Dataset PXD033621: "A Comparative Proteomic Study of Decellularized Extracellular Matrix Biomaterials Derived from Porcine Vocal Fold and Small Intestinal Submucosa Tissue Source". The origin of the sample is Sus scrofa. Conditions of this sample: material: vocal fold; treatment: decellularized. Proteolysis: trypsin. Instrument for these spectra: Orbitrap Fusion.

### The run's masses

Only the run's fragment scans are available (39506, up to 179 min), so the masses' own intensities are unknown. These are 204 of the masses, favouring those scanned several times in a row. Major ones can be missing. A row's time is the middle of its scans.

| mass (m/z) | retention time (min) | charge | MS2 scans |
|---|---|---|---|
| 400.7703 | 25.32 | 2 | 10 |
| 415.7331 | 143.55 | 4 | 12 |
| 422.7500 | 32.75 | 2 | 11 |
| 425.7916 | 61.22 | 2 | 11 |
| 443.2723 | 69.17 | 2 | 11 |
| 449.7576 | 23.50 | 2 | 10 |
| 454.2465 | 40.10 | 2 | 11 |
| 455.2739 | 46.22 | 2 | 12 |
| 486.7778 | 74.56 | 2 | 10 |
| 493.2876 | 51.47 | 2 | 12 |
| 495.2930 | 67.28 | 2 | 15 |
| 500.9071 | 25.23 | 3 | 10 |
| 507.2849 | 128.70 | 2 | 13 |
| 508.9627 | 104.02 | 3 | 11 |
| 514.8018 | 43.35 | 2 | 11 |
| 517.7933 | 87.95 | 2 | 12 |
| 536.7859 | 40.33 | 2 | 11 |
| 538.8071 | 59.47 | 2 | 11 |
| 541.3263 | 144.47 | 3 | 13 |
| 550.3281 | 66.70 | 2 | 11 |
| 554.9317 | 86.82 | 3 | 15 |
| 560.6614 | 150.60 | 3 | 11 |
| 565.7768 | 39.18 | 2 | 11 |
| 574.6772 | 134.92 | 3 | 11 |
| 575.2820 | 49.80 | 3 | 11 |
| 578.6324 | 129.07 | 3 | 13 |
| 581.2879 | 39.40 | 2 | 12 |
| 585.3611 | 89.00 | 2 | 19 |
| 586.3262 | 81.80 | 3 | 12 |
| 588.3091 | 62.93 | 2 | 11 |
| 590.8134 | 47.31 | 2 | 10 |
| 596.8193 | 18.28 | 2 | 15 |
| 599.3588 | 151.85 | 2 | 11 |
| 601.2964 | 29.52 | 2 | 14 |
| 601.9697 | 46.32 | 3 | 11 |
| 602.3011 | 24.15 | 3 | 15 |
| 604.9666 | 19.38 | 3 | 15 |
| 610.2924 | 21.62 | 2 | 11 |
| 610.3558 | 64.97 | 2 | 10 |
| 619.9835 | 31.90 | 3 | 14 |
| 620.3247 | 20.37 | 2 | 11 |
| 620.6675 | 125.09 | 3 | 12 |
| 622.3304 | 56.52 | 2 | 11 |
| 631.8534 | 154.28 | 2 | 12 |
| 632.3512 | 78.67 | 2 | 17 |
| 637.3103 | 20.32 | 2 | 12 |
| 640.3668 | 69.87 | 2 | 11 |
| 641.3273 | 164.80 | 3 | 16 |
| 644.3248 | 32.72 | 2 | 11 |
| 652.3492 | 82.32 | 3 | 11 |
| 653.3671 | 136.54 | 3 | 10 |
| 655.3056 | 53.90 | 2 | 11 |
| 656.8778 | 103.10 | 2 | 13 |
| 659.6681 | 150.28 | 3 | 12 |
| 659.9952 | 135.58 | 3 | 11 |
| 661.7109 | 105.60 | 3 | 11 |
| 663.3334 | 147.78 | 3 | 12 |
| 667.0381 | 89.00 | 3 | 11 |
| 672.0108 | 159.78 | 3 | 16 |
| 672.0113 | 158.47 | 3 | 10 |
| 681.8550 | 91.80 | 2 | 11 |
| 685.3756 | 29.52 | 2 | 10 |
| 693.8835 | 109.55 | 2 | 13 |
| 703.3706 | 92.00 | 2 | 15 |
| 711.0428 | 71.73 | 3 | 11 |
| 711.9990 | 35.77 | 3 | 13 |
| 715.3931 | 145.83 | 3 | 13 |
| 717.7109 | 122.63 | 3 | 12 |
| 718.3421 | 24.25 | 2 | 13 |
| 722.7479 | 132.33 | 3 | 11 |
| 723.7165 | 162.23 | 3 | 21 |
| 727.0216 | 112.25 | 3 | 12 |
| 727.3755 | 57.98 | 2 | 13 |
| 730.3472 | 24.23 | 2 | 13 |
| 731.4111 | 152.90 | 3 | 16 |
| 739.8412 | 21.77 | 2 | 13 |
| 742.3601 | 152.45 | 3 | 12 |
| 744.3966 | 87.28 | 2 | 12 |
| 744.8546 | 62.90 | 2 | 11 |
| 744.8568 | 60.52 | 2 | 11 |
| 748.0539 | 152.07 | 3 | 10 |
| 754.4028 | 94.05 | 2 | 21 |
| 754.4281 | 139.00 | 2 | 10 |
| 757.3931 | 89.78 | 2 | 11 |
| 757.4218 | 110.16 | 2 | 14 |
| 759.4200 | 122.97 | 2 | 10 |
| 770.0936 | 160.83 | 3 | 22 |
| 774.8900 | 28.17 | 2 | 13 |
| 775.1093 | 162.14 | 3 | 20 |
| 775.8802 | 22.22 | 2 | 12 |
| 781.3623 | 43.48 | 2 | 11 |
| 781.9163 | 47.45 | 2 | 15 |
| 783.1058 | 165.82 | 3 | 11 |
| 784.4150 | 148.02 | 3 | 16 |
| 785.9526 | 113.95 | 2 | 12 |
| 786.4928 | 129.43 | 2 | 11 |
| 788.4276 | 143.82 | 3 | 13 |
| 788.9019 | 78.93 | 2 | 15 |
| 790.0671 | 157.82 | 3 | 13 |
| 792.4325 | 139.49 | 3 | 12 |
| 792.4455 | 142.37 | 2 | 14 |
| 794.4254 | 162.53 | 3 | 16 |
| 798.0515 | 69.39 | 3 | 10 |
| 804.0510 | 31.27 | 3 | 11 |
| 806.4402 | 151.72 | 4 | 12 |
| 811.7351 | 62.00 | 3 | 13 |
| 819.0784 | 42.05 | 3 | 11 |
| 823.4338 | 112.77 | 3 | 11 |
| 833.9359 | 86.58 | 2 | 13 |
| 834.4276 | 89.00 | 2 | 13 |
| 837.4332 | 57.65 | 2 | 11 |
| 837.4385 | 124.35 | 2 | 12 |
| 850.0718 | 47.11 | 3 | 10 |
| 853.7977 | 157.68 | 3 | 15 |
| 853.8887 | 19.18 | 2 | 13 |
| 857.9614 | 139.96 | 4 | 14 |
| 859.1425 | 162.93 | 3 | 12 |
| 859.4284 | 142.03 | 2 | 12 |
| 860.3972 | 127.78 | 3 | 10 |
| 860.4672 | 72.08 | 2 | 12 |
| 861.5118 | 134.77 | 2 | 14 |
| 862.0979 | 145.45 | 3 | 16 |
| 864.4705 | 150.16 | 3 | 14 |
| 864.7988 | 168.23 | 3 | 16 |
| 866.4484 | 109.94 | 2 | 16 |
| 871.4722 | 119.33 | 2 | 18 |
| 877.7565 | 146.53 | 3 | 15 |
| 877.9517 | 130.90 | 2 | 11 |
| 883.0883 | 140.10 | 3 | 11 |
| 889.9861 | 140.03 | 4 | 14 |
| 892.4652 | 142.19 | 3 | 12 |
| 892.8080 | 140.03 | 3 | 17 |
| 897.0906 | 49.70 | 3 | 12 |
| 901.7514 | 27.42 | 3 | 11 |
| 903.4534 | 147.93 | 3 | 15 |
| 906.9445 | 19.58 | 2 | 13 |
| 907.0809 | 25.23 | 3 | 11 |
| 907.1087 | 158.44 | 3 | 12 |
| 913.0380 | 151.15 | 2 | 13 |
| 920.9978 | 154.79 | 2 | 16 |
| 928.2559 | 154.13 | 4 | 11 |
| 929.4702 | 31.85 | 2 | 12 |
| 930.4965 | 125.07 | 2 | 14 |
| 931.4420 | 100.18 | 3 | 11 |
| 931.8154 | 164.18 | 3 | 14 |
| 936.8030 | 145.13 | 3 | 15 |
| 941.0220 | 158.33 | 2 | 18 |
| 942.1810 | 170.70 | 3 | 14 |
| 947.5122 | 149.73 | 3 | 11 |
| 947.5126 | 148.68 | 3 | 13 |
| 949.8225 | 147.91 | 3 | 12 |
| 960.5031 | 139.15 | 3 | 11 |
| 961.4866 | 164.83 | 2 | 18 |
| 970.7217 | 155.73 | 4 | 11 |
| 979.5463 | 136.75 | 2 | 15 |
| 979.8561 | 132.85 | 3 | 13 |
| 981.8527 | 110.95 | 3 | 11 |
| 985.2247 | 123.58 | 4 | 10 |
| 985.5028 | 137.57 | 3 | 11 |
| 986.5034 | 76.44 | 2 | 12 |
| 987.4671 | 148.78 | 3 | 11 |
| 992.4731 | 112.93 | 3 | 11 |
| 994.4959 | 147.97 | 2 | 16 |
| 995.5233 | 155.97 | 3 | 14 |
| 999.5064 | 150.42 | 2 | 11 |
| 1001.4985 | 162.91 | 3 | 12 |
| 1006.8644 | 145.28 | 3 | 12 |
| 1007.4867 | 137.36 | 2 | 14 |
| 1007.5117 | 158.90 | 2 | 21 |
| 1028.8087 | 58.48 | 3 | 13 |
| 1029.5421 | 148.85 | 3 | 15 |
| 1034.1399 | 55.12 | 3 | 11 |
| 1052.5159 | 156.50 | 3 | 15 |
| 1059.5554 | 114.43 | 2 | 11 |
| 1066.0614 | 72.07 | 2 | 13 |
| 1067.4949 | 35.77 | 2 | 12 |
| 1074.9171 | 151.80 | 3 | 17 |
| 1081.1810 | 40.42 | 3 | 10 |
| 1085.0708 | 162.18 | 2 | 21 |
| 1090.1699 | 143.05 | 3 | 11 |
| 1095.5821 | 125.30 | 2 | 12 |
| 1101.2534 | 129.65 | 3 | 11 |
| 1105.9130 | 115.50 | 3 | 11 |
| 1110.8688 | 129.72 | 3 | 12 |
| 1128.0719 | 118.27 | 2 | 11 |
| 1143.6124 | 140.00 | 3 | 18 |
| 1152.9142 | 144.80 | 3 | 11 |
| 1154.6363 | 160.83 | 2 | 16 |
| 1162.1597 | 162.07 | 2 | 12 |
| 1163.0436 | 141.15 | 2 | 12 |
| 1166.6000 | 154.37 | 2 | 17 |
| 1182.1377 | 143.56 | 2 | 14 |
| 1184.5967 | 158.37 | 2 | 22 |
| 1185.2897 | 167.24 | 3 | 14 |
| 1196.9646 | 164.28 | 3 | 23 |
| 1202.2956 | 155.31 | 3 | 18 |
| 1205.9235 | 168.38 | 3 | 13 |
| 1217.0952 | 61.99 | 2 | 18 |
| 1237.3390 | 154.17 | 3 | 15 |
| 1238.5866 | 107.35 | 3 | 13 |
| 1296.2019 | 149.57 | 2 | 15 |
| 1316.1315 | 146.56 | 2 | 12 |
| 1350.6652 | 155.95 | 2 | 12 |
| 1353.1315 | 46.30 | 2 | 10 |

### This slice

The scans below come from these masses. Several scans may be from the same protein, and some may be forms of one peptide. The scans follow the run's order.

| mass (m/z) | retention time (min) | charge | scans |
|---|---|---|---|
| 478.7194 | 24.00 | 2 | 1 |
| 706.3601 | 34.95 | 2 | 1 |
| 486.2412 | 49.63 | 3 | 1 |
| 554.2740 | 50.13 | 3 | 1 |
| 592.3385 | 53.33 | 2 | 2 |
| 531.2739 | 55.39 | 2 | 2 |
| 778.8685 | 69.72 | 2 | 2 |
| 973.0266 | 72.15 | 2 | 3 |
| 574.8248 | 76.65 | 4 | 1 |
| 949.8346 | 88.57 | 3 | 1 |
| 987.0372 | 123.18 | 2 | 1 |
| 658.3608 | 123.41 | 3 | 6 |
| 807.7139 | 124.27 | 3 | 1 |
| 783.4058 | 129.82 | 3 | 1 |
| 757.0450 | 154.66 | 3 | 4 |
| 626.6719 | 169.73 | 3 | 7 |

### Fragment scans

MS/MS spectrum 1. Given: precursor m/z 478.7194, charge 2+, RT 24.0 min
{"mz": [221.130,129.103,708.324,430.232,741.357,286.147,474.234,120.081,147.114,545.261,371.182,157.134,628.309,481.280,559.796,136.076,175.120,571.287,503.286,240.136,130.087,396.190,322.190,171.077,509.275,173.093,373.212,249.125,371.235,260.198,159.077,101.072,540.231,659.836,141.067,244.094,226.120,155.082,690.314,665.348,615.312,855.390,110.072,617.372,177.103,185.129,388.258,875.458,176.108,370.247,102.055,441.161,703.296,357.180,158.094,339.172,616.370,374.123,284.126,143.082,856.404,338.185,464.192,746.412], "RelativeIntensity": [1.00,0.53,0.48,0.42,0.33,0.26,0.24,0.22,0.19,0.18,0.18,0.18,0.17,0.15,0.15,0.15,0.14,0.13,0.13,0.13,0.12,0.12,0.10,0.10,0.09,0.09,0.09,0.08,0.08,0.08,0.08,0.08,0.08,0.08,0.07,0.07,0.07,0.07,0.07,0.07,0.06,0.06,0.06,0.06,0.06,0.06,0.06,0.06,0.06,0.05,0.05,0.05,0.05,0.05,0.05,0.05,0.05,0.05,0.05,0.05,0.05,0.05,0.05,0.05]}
Peak annotations: 102.055 -> imm(E), 120.081 -> imm(F), 129.103 -> y1-H2O, 130.087 -> y1-NH3, 136.076 -> imm(Y), 147.114 -> y1, 221.130 -> a2, 249.125 -> b2, 284.126 -> internal GPE, 373.212 -> y3, 430.232 -> y4, 545.261 -> y5, 690.314 -> y6-H2O, 708.324 -> y6, 855.390 -> y7
First choice: TFYDGPEK
Estimated confidence: 99%

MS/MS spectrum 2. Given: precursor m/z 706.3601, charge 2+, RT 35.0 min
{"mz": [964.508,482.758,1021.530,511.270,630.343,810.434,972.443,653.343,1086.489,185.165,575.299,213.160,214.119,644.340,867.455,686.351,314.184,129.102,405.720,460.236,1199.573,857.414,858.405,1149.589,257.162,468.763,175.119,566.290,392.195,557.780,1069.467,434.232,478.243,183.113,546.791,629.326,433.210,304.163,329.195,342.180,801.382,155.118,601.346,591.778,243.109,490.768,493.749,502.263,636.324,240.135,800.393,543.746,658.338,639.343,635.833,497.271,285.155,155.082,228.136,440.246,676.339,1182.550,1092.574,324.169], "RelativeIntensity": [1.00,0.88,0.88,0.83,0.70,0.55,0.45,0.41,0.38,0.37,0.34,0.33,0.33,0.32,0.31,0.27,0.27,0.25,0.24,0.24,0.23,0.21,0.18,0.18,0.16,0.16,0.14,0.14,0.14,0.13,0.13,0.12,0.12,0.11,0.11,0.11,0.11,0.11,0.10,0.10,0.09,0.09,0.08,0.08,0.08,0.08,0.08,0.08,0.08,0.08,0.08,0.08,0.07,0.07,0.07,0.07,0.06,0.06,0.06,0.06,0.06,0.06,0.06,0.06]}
Peak annotations: 175.119 -> y1, 185.165 -> a2, 213.160 -> b2, 304.163 -> y2, 433.210 -> y3, 543.746 -> y10²⁺, 591.778 -> y11-NH3²⁺, 629.326 -> y5, 686.351 -> y6, 800.393 -> y7, 857.414 -> y8, 972.443 -> y9, 1069.467 -> y10-NH3, 1086.489 -> y10, 1182.550 -> y11-NH3, 1199.573 -> y11
First choice: LVINN[Deamidated]GNGPVEER
Estimated confidence: 80%
Other contenders: LVINNGN[Deamidated]GPVEER [20%]
The peaks do not settle the modification site.

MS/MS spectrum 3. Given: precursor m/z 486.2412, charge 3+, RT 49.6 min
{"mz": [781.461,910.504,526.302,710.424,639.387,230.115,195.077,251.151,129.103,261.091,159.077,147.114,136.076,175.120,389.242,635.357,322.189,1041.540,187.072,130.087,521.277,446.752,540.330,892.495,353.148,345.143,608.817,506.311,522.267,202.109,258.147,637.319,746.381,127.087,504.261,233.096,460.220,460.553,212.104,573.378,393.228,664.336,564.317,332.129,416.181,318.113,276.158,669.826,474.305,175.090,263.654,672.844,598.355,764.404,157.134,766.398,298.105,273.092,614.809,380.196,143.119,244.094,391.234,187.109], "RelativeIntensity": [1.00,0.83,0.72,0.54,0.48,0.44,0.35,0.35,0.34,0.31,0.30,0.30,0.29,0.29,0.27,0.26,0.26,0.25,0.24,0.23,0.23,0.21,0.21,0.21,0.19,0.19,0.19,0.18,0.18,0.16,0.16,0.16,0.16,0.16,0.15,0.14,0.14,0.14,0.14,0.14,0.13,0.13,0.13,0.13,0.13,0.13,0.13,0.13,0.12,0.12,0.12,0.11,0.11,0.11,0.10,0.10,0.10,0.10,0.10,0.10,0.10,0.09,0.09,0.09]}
Peak annotations: 129.103 -> y1-H2O, 130.087 -> y1-NH3, 147.114 -> y1, 159.077 -> internal DA-CO, 187.072 -> internal DA, 212.104 -> b2-H2O, 230.115 -> b2, 233.096 -> internal ME-CO, 244.094 -> internal QD, 251.151 -> internal LH, 258.147 -> y2-H2O, 261.091 -> internal ME, 263.654 -> y4²⁺, 276.158 -> y2, 318.113 -> internal DAM, 322.189 -> internal ALH, 332.129 -> internal AME, 345.143 -> b3, 380.196 -> internal HLE, 389.242 -> y3, 391.234 -> y7²⁺, 393.228 -> internal AALH, 416.181 -> b4, 446.752 -> y8-H2O²⁺, 521.277 -> y9²⁺, 526.302 -> y4, 639.387 -> y5, 669.826 -> y12-NH3²⁺, 710.424 -> y6, 781.461 -> y7, 892.495 -> y8-H2O, 910.504 -> y8, 1041.540 -> y9
First choice: TQDAMEAALHLEK
Estimated confidence: 99%

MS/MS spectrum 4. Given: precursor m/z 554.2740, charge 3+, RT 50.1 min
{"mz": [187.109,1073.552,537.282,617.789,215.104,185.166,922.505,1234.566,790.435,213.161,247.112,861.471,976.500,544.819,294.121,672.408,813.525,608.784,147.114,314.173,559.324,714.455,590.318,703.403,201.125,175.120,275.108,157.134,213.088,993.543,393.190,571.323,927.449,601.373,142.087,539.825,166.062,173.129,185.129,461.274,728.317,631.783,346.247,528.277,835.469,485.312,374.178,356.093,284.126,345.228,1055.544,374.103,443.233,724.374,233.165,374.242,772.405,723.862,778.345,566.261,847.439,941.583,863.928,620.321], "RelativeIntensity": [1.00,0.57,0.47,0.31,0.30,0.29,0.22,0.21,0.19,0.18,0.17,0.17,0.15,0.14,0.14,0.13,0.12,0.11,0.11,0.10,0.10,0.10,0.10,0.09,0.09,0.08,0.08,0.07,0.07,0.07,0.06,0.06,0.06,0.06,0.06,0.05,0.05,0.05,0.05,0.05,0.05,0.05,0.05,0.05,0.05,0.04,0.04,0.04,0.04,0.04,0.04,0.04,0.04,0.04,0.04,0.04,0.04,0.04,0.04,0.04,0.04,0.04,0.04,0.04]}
Peak annotations: 147.114 -> y1, 173.129 -> internal SL-CO, 185.166 -> internal VI-CO, 187.109 -> a2, 201.125 -> internal SL, 213.088 -> internal PD, 213.161 -> internal VI, 215.104 -> b2, 247.112 -> internal IC[Carboxymethyl]-CO, 275.108 -> internal IC[Carboxymethyl], 284.126 -> internal PDA, 314.173 -> b3, 346.247 -> y3, 374.103 -> internal C[Carboxymethyl]PD, 374.178 -> internal VIC[Carboxymethyl], 461.274 -> y4, 528.277 -> y10-H2O²⁺, 537.282 -> y10²⁺, 590.318 -> y5, 608.784 -> y11-H2O²⁺, 617.789 -> y11²⁺, 703.403 -> y6, 723.862 -> y13²⁺, 790.435 -> y7, 861.471 -> y8, 976.500 -> y9, 1055.544 -> y10-H2O, 1073.552 -> y10, 1234.566 -> y11
First choice: DVVIC[Carboxymethyl]PDASLEDAKK
Estimated confidence: 99%

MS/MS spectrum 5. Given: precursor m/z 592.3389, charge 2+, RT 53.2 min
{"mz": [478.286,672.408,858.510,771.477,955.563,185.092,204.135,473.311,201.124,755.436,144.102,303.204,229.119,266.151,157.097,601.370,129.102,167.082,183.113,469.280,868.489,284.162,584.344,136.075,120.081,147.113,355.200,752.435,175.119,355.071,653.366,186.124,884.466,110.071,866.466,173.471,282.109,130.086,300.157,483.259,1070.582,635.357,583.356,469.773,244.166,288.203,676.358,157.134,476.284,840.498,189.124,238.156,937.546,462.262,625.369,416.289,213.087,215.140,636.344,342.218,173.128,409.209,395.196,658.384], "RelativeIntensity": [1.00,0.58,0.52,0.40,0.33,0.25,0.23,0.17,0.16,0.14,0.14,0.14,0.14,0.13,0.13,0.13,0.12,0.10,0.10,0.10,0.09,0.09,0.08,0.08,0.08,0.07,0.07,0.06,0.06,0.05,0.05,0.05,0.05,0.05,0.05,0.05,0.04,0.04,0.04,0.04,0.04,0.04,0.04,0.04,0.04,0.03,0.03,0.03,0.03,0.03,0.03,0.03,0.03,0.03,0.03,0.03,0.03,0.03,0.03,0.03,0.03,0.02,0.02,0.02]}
Peak annotations: 129.102 -> y1-H2O, 130.086 -> y1-NH3, 147.113 -> y1, 157.097 -> internal VG, 167.082 -> internal PS-H2O, 185.092 -> internal PS, 186.124 -> y2-H2O, 201.124 -> a2, 204.135 -> y2, 213.087 -> internal DP, 229.119 -> b2, 266.151 -> internal PSV-H2O, 284.162 -> internal PSV, 303.204 -> y3, 355.200 -> internal PSVA, 395.196 -> b4-H2O, 416.289 -> y4, 469.280 -> y10-H2O²⁺, 469.773 -> y10-NH3²⁺, 473.311 -> y5, 478.286 -> y10²⁺, 483.259 -> internal PSVAQ, 584.344 -> y6-NH3, 601.370 -> y6, 672.408 -> y7, 771.477 -> y8, 840.498 -> y9-H2O, 858.510 -> y9, 937.546 -> y10-H2O, 955.563 -> y10, 1070.582 -> y11
First choice: LDPSVAQGLVGK
Estimated confidence: 99%

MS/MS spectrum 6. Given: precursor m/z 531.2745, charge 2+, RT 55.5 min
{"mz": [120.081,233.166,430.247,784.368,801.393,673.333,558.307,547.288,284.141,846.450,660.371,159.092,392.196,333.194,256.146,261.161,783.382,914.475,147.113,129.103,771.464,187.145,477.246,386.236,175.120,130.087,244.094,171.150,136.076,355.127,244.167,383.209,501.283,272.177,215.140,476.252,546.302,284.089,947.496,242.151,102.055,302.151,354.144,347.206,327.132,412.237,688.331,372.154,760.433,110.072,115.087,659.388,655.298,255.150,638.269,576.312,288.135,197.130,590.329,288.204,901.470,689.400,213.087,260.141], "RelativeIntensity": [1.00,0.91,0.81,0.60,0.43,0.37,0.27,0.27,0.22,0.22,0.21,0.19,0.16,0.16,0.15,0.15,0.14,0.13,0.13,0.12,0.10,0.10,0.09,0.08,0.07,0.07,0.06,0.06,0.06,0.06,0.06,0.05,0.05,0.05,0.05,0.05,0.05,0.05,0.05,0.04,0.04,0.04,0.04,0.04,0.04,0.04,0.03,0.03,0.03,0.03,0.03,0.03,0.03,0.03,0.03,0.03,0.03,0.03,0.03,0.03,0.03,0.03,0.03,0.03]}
Peak annotations: 120.081 -> imm(F), 129.103 -> y1-H2O, 130.087 -> y1-NH3, 147.113 -> y1, 159.092 -> imm(W), 233.166 -> a2, 242.151 -> internal LQ, 244.094 -> internal QD, 256.146 -> internal PW-CO, 261.161 -> b2, 284.141 -> internal PW, 333.194 -> y2, 372.154 -> internal QDGA, 392.196 -> y7-H2O²⁺, 412.237 -> y3-H2O, 430.247 -> y3, 501.283 -> y4, 558.307 -> y5, 673.333 -> y6, 783.382 -> y7-H2O, 784.368 -> y7-NH3, 801.393 -> y7, 914.475 -> y8
First choice: FLQDGAPWK
Estimated confidence: 99%

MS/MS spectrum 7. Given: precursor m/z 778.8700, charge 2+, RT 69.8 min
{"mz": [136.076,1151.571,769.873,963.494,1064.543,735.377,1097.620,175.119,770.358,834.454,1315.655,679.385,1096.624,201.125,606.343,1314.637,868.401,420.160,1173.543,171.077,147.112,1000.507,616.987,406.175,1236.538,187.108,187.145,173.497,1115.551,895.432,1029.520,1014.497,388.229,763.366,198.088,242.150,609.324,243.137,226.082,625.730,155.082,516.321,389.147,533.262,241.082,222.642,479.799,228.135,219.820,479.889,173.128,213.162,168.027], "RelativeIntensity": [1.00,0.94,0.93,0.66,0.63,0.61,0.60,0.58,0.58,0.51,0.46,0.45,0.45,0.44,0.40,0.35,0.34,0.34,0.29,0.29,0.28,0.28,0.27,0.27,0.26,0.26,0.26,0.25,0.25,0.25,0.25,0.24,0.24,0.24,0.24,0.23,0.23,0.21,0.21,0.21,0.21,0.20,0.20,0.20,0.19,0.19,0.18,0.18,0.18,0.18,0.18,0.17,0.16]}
Peak annotations: 136.076 -> imm(Y), 175.119 -> y1, 226.082 -> b2-NH3, 388.229 -> y3, 389.147 -> b3-NH3, 406.175 -> b3, 606.343 -> y5, 735.377 -> y6, 769.873 -> precursor-H2O²⁺, 770.358 -> precursor-NH3²⁺, 834.454 -> y7, 963.494 -> y8, 1064.543 -> y9, 1151.571 -> y10, 1314.637 -> y11
First choice: QNYSTEVEAFVNR
Estimated confidence: 99%

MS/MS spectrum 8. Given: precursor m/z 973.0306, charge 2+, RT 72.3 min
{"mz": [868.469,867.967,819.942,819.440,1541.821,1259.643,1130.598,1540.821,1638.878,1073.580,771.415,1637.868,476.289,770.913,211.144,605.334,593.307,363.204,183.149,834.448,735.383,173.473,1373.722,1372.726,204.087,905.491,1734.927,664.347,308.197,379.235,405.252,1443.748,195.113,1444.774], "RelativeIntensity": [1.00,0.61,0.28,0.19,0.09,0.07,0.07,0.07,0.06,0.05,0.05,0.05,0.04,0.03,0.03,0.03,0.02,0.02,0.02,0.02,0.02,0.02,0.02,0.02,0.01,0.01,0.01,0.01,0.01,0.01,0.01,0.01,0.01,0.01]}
Peak annotations: 183.149 -> a2, 195.113 -> internal PP, 211.144 -> b2, 308.197 -> b3, 363.204 -> internal PPPA, 379.235 -> internal PPAI, 405.252 -> b4, 476.289 -> internal PPPAI, 593.307 -> y5, 605.334 -> internal PPPAIE, 664.347 -> y6, 735.383 -> y7, 770.913 -> y16²⁺, 771.415 -> y16²⁺ isotope, 819.440 -> y17²⁺, 819.942 -> y17²⁺ isotope, 834.448 -> y8, 867.967 -> y18²⁺, 868.469 -> y18²⁺ isotope, 905.491 -> y9, 1073.580 -> y11, 1130.598 -> y12, 1259.643 -> y13, 1372.726 -> y14, 1373.722 -> y14 isotope, 1540.821 -> y16, 1541.821 -> y16 isotope, 1637.868 -> y17, 1638.878 -> y17 isotope, 1734.927 -> y18
First choice: PLPPPAIEGPAAVAAPAYSR
Estimated confidence: 99%

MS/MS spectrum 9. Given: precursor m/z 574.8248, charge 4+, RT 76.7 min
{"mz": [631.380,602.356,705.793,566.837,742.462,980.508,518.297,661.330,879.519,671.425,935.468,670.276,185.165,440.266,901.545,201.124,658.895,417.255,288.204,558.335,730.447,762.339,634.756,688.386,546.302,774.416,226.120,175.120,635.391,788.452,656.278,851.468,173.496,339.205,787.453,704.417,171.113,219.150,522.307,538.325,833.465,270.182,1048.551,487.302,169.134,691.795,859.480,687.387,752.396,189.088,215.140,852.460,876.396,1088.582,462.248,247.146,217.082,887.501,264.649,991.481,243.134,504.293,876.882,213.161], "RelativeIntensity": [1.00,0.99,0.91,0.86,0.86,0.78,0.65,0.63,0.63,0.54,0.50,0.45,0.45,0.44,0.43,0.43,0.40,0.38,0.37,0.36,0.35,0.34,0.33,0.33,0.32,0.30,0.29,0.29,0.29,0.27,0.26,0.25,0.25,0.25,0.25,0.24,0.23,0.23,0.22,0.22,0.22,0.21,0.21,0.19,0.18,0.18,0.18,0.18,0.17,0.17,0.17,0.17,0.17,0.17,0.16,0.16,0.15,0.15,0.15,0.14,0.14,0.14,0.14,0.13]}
Peak annotations: 175.120 -> y1, 185.165 -> a2, 213.161 -> b2, 226.120 -> internal AGP, 339.205 -> internal LAGP, 440.266 -> y8²⁺, 487.302 -> y4, 504.293 -> b5-H2O, 522.307 -> b5, 538.325 -> y10²⁺, 558.335 -> y5, 566.837 -> y11²⁺, 602.356 -> y12²⁺, 635.391 -> b6, 658.895 -> y13²⁺, 671.425 -> y6, 704.417 -> b7-H2O, 742.462 -> y7, 833.465 -> b8-H2O, 851.468 -> b8, 879.519 -> y8, 980.508 -> b9
First choice: LVHTALSEELAGPVHALAIQAR
Estimated confidence: 99%

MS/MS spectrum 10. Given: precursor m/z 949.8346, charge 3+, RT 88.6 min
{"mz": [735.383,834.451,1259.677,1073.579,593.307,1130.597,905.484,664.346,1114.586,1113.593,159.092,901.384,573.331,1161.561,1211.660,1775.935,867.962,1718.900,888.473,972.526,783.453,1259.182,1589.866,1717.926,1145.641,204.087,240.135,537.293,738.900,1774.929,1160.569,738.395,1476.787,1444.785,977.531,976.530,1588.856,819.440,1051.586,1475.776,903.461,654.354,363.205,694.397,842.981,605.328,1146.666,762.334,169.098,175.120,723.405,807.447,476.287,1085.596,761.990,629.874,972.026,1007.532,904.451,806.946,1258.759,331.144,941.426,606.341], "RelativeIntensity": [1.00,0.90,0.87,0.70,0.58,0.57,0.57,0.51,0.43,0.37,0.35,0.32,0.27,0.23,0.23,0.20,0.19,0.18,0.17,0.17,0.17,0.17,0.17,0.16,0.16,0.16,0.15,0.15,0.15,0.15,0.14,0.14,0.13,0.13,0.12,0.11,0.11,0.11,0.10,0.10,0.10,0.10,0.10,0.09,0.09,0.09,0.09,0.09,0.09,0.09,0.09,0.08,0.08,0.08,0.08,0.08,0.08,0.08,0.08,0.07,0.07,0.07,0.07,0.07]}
Compared with scan 8, the neutral mass is about 902.44 Da heavier. The peaks in common include that scan's y6, y7, y8, y9, y11, y12, y17²⁺ and y18²⁺. Moved by the same mass: that scan's b2 to 1113.593 (b10 here).
Peak annotations: 159.092 -> imm(W), 169.098 -> internal PA, 175.120 -> y1, 240.135 -> internal PAA, 331.144 -> b3, 363.205 -> internal PPPA, 476.287 -> internal PPPAI, 537.293 -> y11²⁺, 593.307 -> y5, 605.328 -> internal PPPAIE, 654.354 -> b12²⁺, 664.346 -> y6, 735.383 -> y7, 738.395 -> b14²⁺, 738.900 -> b14²⁺ isotope, 819.440 -> y17²⁺, 834.451 -> y8, 867.962 -> y18²⁺, 888.473 -> y9-NH3, 903.461 -> b8, 905.484 -> y9, 972.026 -> b19²⁺, 972.526 -> b19²⁺ isotope, 976.530 -> y10, 977.531 -> y10 isotope, 1007.532 -> b20²⁺, 1073.579 -> y11, 1085.596 -> a10, 1113.593 -> b10, 1130.597 -> y12, 1259.182 -> y25²⁺, 1475.776 -> b14, 1476.787 -> b14 isotope, 1588.856 -> b15, 1589.866 -> b15 isotope, 1717.926 -> b16, 1774.929 -> b17, 1775.935 -> b17 isotope
First choice: SGWPGYVRPLPPPAIEGPAAVAAPAYSR
Estimated confidence: 99%

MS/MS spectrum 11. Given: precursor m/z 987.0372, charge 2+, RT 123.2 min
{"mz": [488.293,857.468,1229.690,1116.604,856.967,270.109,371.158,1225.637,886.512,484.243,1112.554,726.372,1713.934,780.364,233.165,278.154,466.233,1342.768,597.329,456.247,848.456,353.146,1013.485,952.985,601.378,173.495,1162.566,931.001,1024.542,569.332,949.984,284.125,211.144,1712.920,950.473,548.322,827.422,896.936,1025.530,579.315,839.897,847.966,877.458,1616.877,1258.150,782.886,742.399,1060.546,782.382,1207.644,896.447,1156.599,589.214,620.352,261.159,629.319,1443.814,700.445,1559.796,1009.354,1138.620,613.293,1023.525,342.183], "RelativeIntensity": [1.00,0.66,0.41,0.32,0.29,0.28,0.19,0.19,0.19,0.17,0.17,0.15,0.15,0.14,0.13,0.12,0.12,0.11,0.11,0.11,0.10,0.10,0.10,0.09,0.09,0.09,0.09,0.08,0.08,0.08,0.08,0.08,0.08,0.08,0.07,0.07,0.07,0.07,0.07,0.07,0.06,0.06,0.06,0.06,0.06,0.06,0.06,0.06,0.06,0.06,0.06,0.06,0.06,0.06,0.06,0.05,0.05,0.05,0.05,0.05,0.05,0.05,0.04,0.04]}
Peak annotations: 211.144 -> internal IP, 233.165 -> a2, 261.159 -> b2, 270.109 -> internal PGD, 278.154 -> y2, 371.158 -> internal PGDT, 484.243 -> internal PGDTI, 488.293 -> y4, 597.329 -> internal PGDTIL, 601.378 -> y5, 613.293 -> b6-H2O, 700.445 -> y6, 847.966 -> y16-H2O²⁺, 848.456 -> y16-NH3²⁺, 856.967 -> y16²⁺, 857.468 -> b8, 886.512 -> y8, 1116.604 -> y10, 1229.690 -> y11, 1342.768 -> y12, 1443.814 -> y13, 1712.920 -> y16, 1713.934 -> y16 isotope
First choice: IFPGDTILETGEVIPLMK
Estimated confidence: 99%

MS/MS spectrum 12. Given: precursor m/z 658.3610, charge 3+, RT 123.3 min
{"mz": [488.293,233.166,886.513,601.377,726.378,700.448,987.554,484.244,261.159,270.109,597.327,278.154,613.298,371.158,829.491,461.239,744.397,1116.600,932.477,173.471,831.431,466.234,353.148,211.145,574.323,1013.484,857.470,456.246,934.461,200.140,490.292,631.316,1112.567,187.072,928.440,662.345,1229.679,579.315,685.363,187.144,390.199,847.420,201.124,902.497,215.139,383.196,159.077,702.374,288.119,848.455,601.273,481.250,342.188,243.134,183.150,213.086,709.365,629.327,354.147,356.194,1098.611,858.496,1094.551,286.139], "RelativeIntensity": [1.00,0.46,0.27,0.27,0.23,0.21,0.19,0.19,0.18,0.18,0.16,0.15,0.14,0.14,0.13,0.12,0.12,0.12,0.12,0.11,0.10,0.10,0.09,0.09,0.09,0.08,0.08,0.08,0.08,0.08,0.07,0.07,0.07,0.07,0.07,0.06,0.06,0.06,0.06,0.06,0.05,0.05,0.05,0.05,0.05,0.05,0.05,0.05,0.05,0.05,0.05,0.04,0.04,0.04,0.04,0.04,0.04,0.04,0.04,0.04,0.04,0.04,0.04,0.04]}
Same neutral mass as scan 11, in a different charge state and at about the same time. Recurring here: that scan's b8, y2, y4, y5, y6, y8, y10 and y11.
Peak annotations: 159.077 -> internal TG, 183.150 -> internal IP-CO, 187.072 -> internal GE, 187.144 -> internal TI-CO, 211.145 -> internal IP, 215.139 -> internal TI, 233.166 -> a2, 243.134 -> internal LE, 261.159 -> b2, 270.109 -> internal PGD, 278.154 -> y2, 286.139 -> internal GEV, 288.119 -> internal ETG, 342.188 -> internal PLM, 371.158 -> internal PGDT, 484.244 -> internal PGDTI, 488.293 -> y4, 597.327 -> internal PGDTIL, 601.377 -> y5, 613.298 -> b6-H2O, 631.316 -> b6, 700.448 -> y6, 726.378 -> b7-H2O, 744.397 -> b7, 829.491 -> y7, 848.455 -> y16-NH3²⁺, 857.470 -> b8, 886.513 -> y8, 987.554 -> y9, 1116.600 -> y10, 1229.679 -> y11
First choice: IFPGDTILETGEVIPLMK
Estimated confidence: 99%
Probably co-isolated: NLQQEISDLTEQIAEGGK (3+), giving 356.194 -> b3, 390.199 -> y4, 461.239 -> y5, 574.323 -> y6, 831.431 -> y8, 928.440 -> b8, 932.477 -> y9

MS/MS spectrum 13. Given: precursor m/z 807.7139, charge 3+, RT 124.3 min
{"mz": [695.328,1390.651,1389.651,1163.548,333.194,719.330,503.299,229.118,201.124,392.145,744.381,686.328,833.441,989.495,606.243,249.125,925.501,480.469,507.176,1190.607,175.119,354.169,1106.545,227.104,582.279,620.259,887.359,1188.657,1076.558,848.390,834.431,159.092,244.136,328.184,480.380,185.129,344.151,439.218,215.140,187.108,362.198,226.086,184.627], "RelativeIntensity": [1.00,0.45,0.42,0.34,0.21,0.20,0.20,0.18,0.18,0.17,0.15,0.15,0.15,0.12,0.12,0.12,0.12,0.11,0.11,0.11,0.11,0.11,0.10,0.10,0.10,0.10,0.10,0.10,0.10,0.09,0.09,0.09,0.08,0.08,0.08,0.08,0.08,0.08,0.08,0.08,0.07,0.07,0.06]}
Peak annotations: none
First choice: none found

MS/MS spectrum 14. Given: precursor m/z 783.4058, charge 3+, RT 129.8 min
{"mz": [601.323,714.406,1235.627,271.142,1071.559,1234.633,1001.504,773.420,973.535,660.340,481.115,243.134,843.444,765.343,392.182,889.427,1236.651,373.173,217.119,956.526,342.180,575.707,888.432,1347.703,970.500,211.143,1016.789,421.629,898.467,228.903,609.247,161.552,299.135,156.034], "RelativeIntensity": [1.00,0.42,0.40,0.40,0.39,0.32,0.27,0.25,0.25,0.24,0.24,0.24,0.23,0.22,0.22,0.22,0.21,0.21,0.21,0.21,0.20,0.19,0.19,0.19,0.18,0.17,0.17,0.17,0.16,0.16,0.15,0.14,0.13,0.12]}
Peak annotations: 211.143 -> internal LP, 243.134 -> internal LE, 271.142 -> b3, 342.180 -> b4, 373.173 -> y3-H2O, 392.182 -> internal LYD, 601.323 -> y5, 660.340 -> internal PSSFQL, 714.406 -> y6, 843.444 -> y7, 888.432 -> b9, 889.427 -> b9 isotope, 956.526 -> y8, 1001.504 -> b10, 1071.559 -> y9, 1234.633 -> y10, 1235.627 -> y10 isotope, 1347.703 -> y11
First choice: AAQAPSSFQLLYDLELPIEDK
Estimated confidence: 99%

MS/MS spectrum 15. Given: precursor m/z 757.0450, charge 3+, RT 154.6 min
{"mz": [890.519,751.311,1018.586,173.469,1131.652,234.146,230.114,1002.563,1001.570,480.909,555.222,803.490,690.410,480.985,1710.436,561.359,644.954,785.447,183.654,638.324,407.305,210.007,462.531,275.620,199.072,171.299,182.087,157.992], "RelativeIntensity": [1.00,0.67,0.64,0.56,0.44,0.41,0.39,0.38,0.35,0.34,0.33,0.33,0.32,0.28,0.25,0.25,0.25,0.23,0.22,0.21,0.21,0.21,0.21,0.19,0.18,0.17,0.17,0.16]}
Peak annotations: 230.114 -> b2, 234.146 -> y2, 561.359 -> y5, 690.410 -> y6, 751.311 -> b6, 803.490 -> y7, 890.519 -> y8, 1001.570 -> y9-NH3, 1018.586 -> y9, 1131.652 -> y10
First choice: TQMDQFMQQLQSLETLISK
Estimated confidence: 99%

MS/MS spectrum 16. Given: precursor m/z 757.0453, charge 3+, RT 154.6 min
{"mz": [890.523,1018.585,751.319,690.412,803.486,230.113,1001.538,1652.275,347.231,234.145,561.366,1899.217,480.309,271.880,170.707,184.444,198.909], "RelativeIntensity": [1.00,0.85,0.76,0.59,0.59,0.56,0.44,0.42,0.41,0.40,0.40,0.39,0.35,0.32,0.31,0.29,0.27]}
Same precursor as scan 15 and at about the same time. Recurring here: scan 15's b2, b6, y2, y5, y6, y7, y8 and y9.
Peak annotations: 230.113 -> b2, 234.145 -> y2, 347.231 -> y3, 561.366 -> y5, 690.412 -> y6, 751.319 -> b6, 803.486 -> y7, 890.523 -> y8, 1001.538 -> y9-NH3, 1018.585 -> y9
First choice: TQMDQFMQQLQSLETLISK
Estimated confidence: 99%

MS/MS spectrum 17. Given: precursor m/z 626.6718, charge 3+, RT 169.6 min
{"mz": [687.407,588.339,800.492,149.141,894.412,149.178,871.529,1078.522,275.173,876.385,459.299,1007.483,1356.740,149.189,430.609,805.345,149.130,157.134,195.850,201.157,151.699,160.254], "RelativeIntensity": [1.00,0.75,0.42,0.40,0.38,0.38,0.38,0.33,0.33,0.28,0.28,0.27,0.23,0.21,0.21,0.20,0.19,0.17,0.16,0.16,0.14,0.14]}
Peak annotations: 275.173 -> y3, 459.299 -> y5, 588.339 -> y6, 687.407 -> y7, 800.492 -> y8, 805.345 -> b8-H2O, 871.529 -> y9, 876.385 -> b9-H2O, 894.412 -> b9, 1007.483 -> b10, 1078.522 -> b11
First choice: GPGTSFEFALAIVEALAGK
Estimated confidence: 90%

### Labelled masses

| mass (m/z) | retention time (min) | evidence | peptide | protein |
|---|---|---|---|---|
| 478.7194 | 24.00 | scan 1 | TFYDGPEK | NDUFB5 |
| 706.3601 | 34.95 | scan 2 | LVINN[Deamidated]GNGPVEER (site uncertain) | CD44 antigen (A0A8D1W5I2) |
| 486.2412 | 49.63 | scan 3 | TQDAMEAALHLEK | Ferritin (A0A4X1VYT5) |
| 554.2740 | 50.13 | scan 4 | DVVIC[Carboxymethyl]PDASLEDAKK | PARK7 |
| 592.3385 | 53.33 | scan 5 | LDPSVAQGLVGK | LAMC2 |
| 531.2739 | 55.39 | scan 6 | FLQDGAPWK | NADH dehydrogenase [ubiquinone] 1 beta subcomplex subunit 6 (Q2EN80) |
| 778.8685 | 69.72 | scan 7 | QNYSTEVEAFVNR | Ferritin (A0A4X1VYT5) |
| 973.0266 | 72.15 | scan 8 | PLPPPAIEGPAAVAAPAYSR | HSPB1 |
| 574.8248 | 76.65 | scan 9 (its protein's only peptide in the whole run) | LVHTALSEELAGPVHALAIQAR | BolA-like protein 1 (A0A8D1NYY7) (rests on one peptide) |
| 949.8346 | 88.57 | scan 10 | SGWPGYVRPLPPPAIEGPAAVAAPAYSR | HSPB1 |
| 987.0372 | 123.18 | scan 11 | IFPGDTILETGEVIPLMK | NADH dehydrogenase [ubiquinone] 1 beta subcomplex subunit 6 (Q2EN80) |
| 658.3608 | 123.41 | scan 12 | IFPGDTILETGEVIPLMK | NADH dehydrogenase [ubiquinone] 1 beta subcomplex subunit 6 (Q2EN80) |
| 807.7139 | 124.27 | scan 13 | unknown | - |
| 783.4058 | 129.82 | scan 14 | AAQAPSSFQLLYDLELPIEDK | MTHFD1 |
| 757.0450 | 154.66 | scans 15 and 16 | TQMDQFMQQLQSLETLISK | LAMC2 |
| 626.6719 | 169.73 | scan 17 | GPGTSFEFALAIVEALAGK | PARK7 |

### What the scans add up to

- Scans 3 and 7: 2 peptides of Ferritin (A0A4X1VYT5). These scans cover residues 117-129 and 203-215 of its 285 residues.
- Scans 4 and 17: 2 peptides of Parkinson disease protein 7 homolog (PARK7, Q0R678). These scans cover residues 49-63 and 157-175 of its 189 residues.
- Scans 5, 15 and 16: 2 peptides of Laminin subunit gamma-2 (LAMC2, A0A4X1TYB6). These scans cover residues 619-637 and 807-818 of its 1191 residues.
- Scans 6, 11 and 12: 2 peptides of NADH dehydrogenase [ubiquinone] 1 beta subcomplex subunit 6 (Q2EN80). These scans cover residues 50-58 and 104-121 of its 128 residues.
- Scans 8 and 10: 2 peptides of Heat shock protein beta-1 (HSPB1, Q5S1U1). These scans cover residues 50-77 of its 207 residues.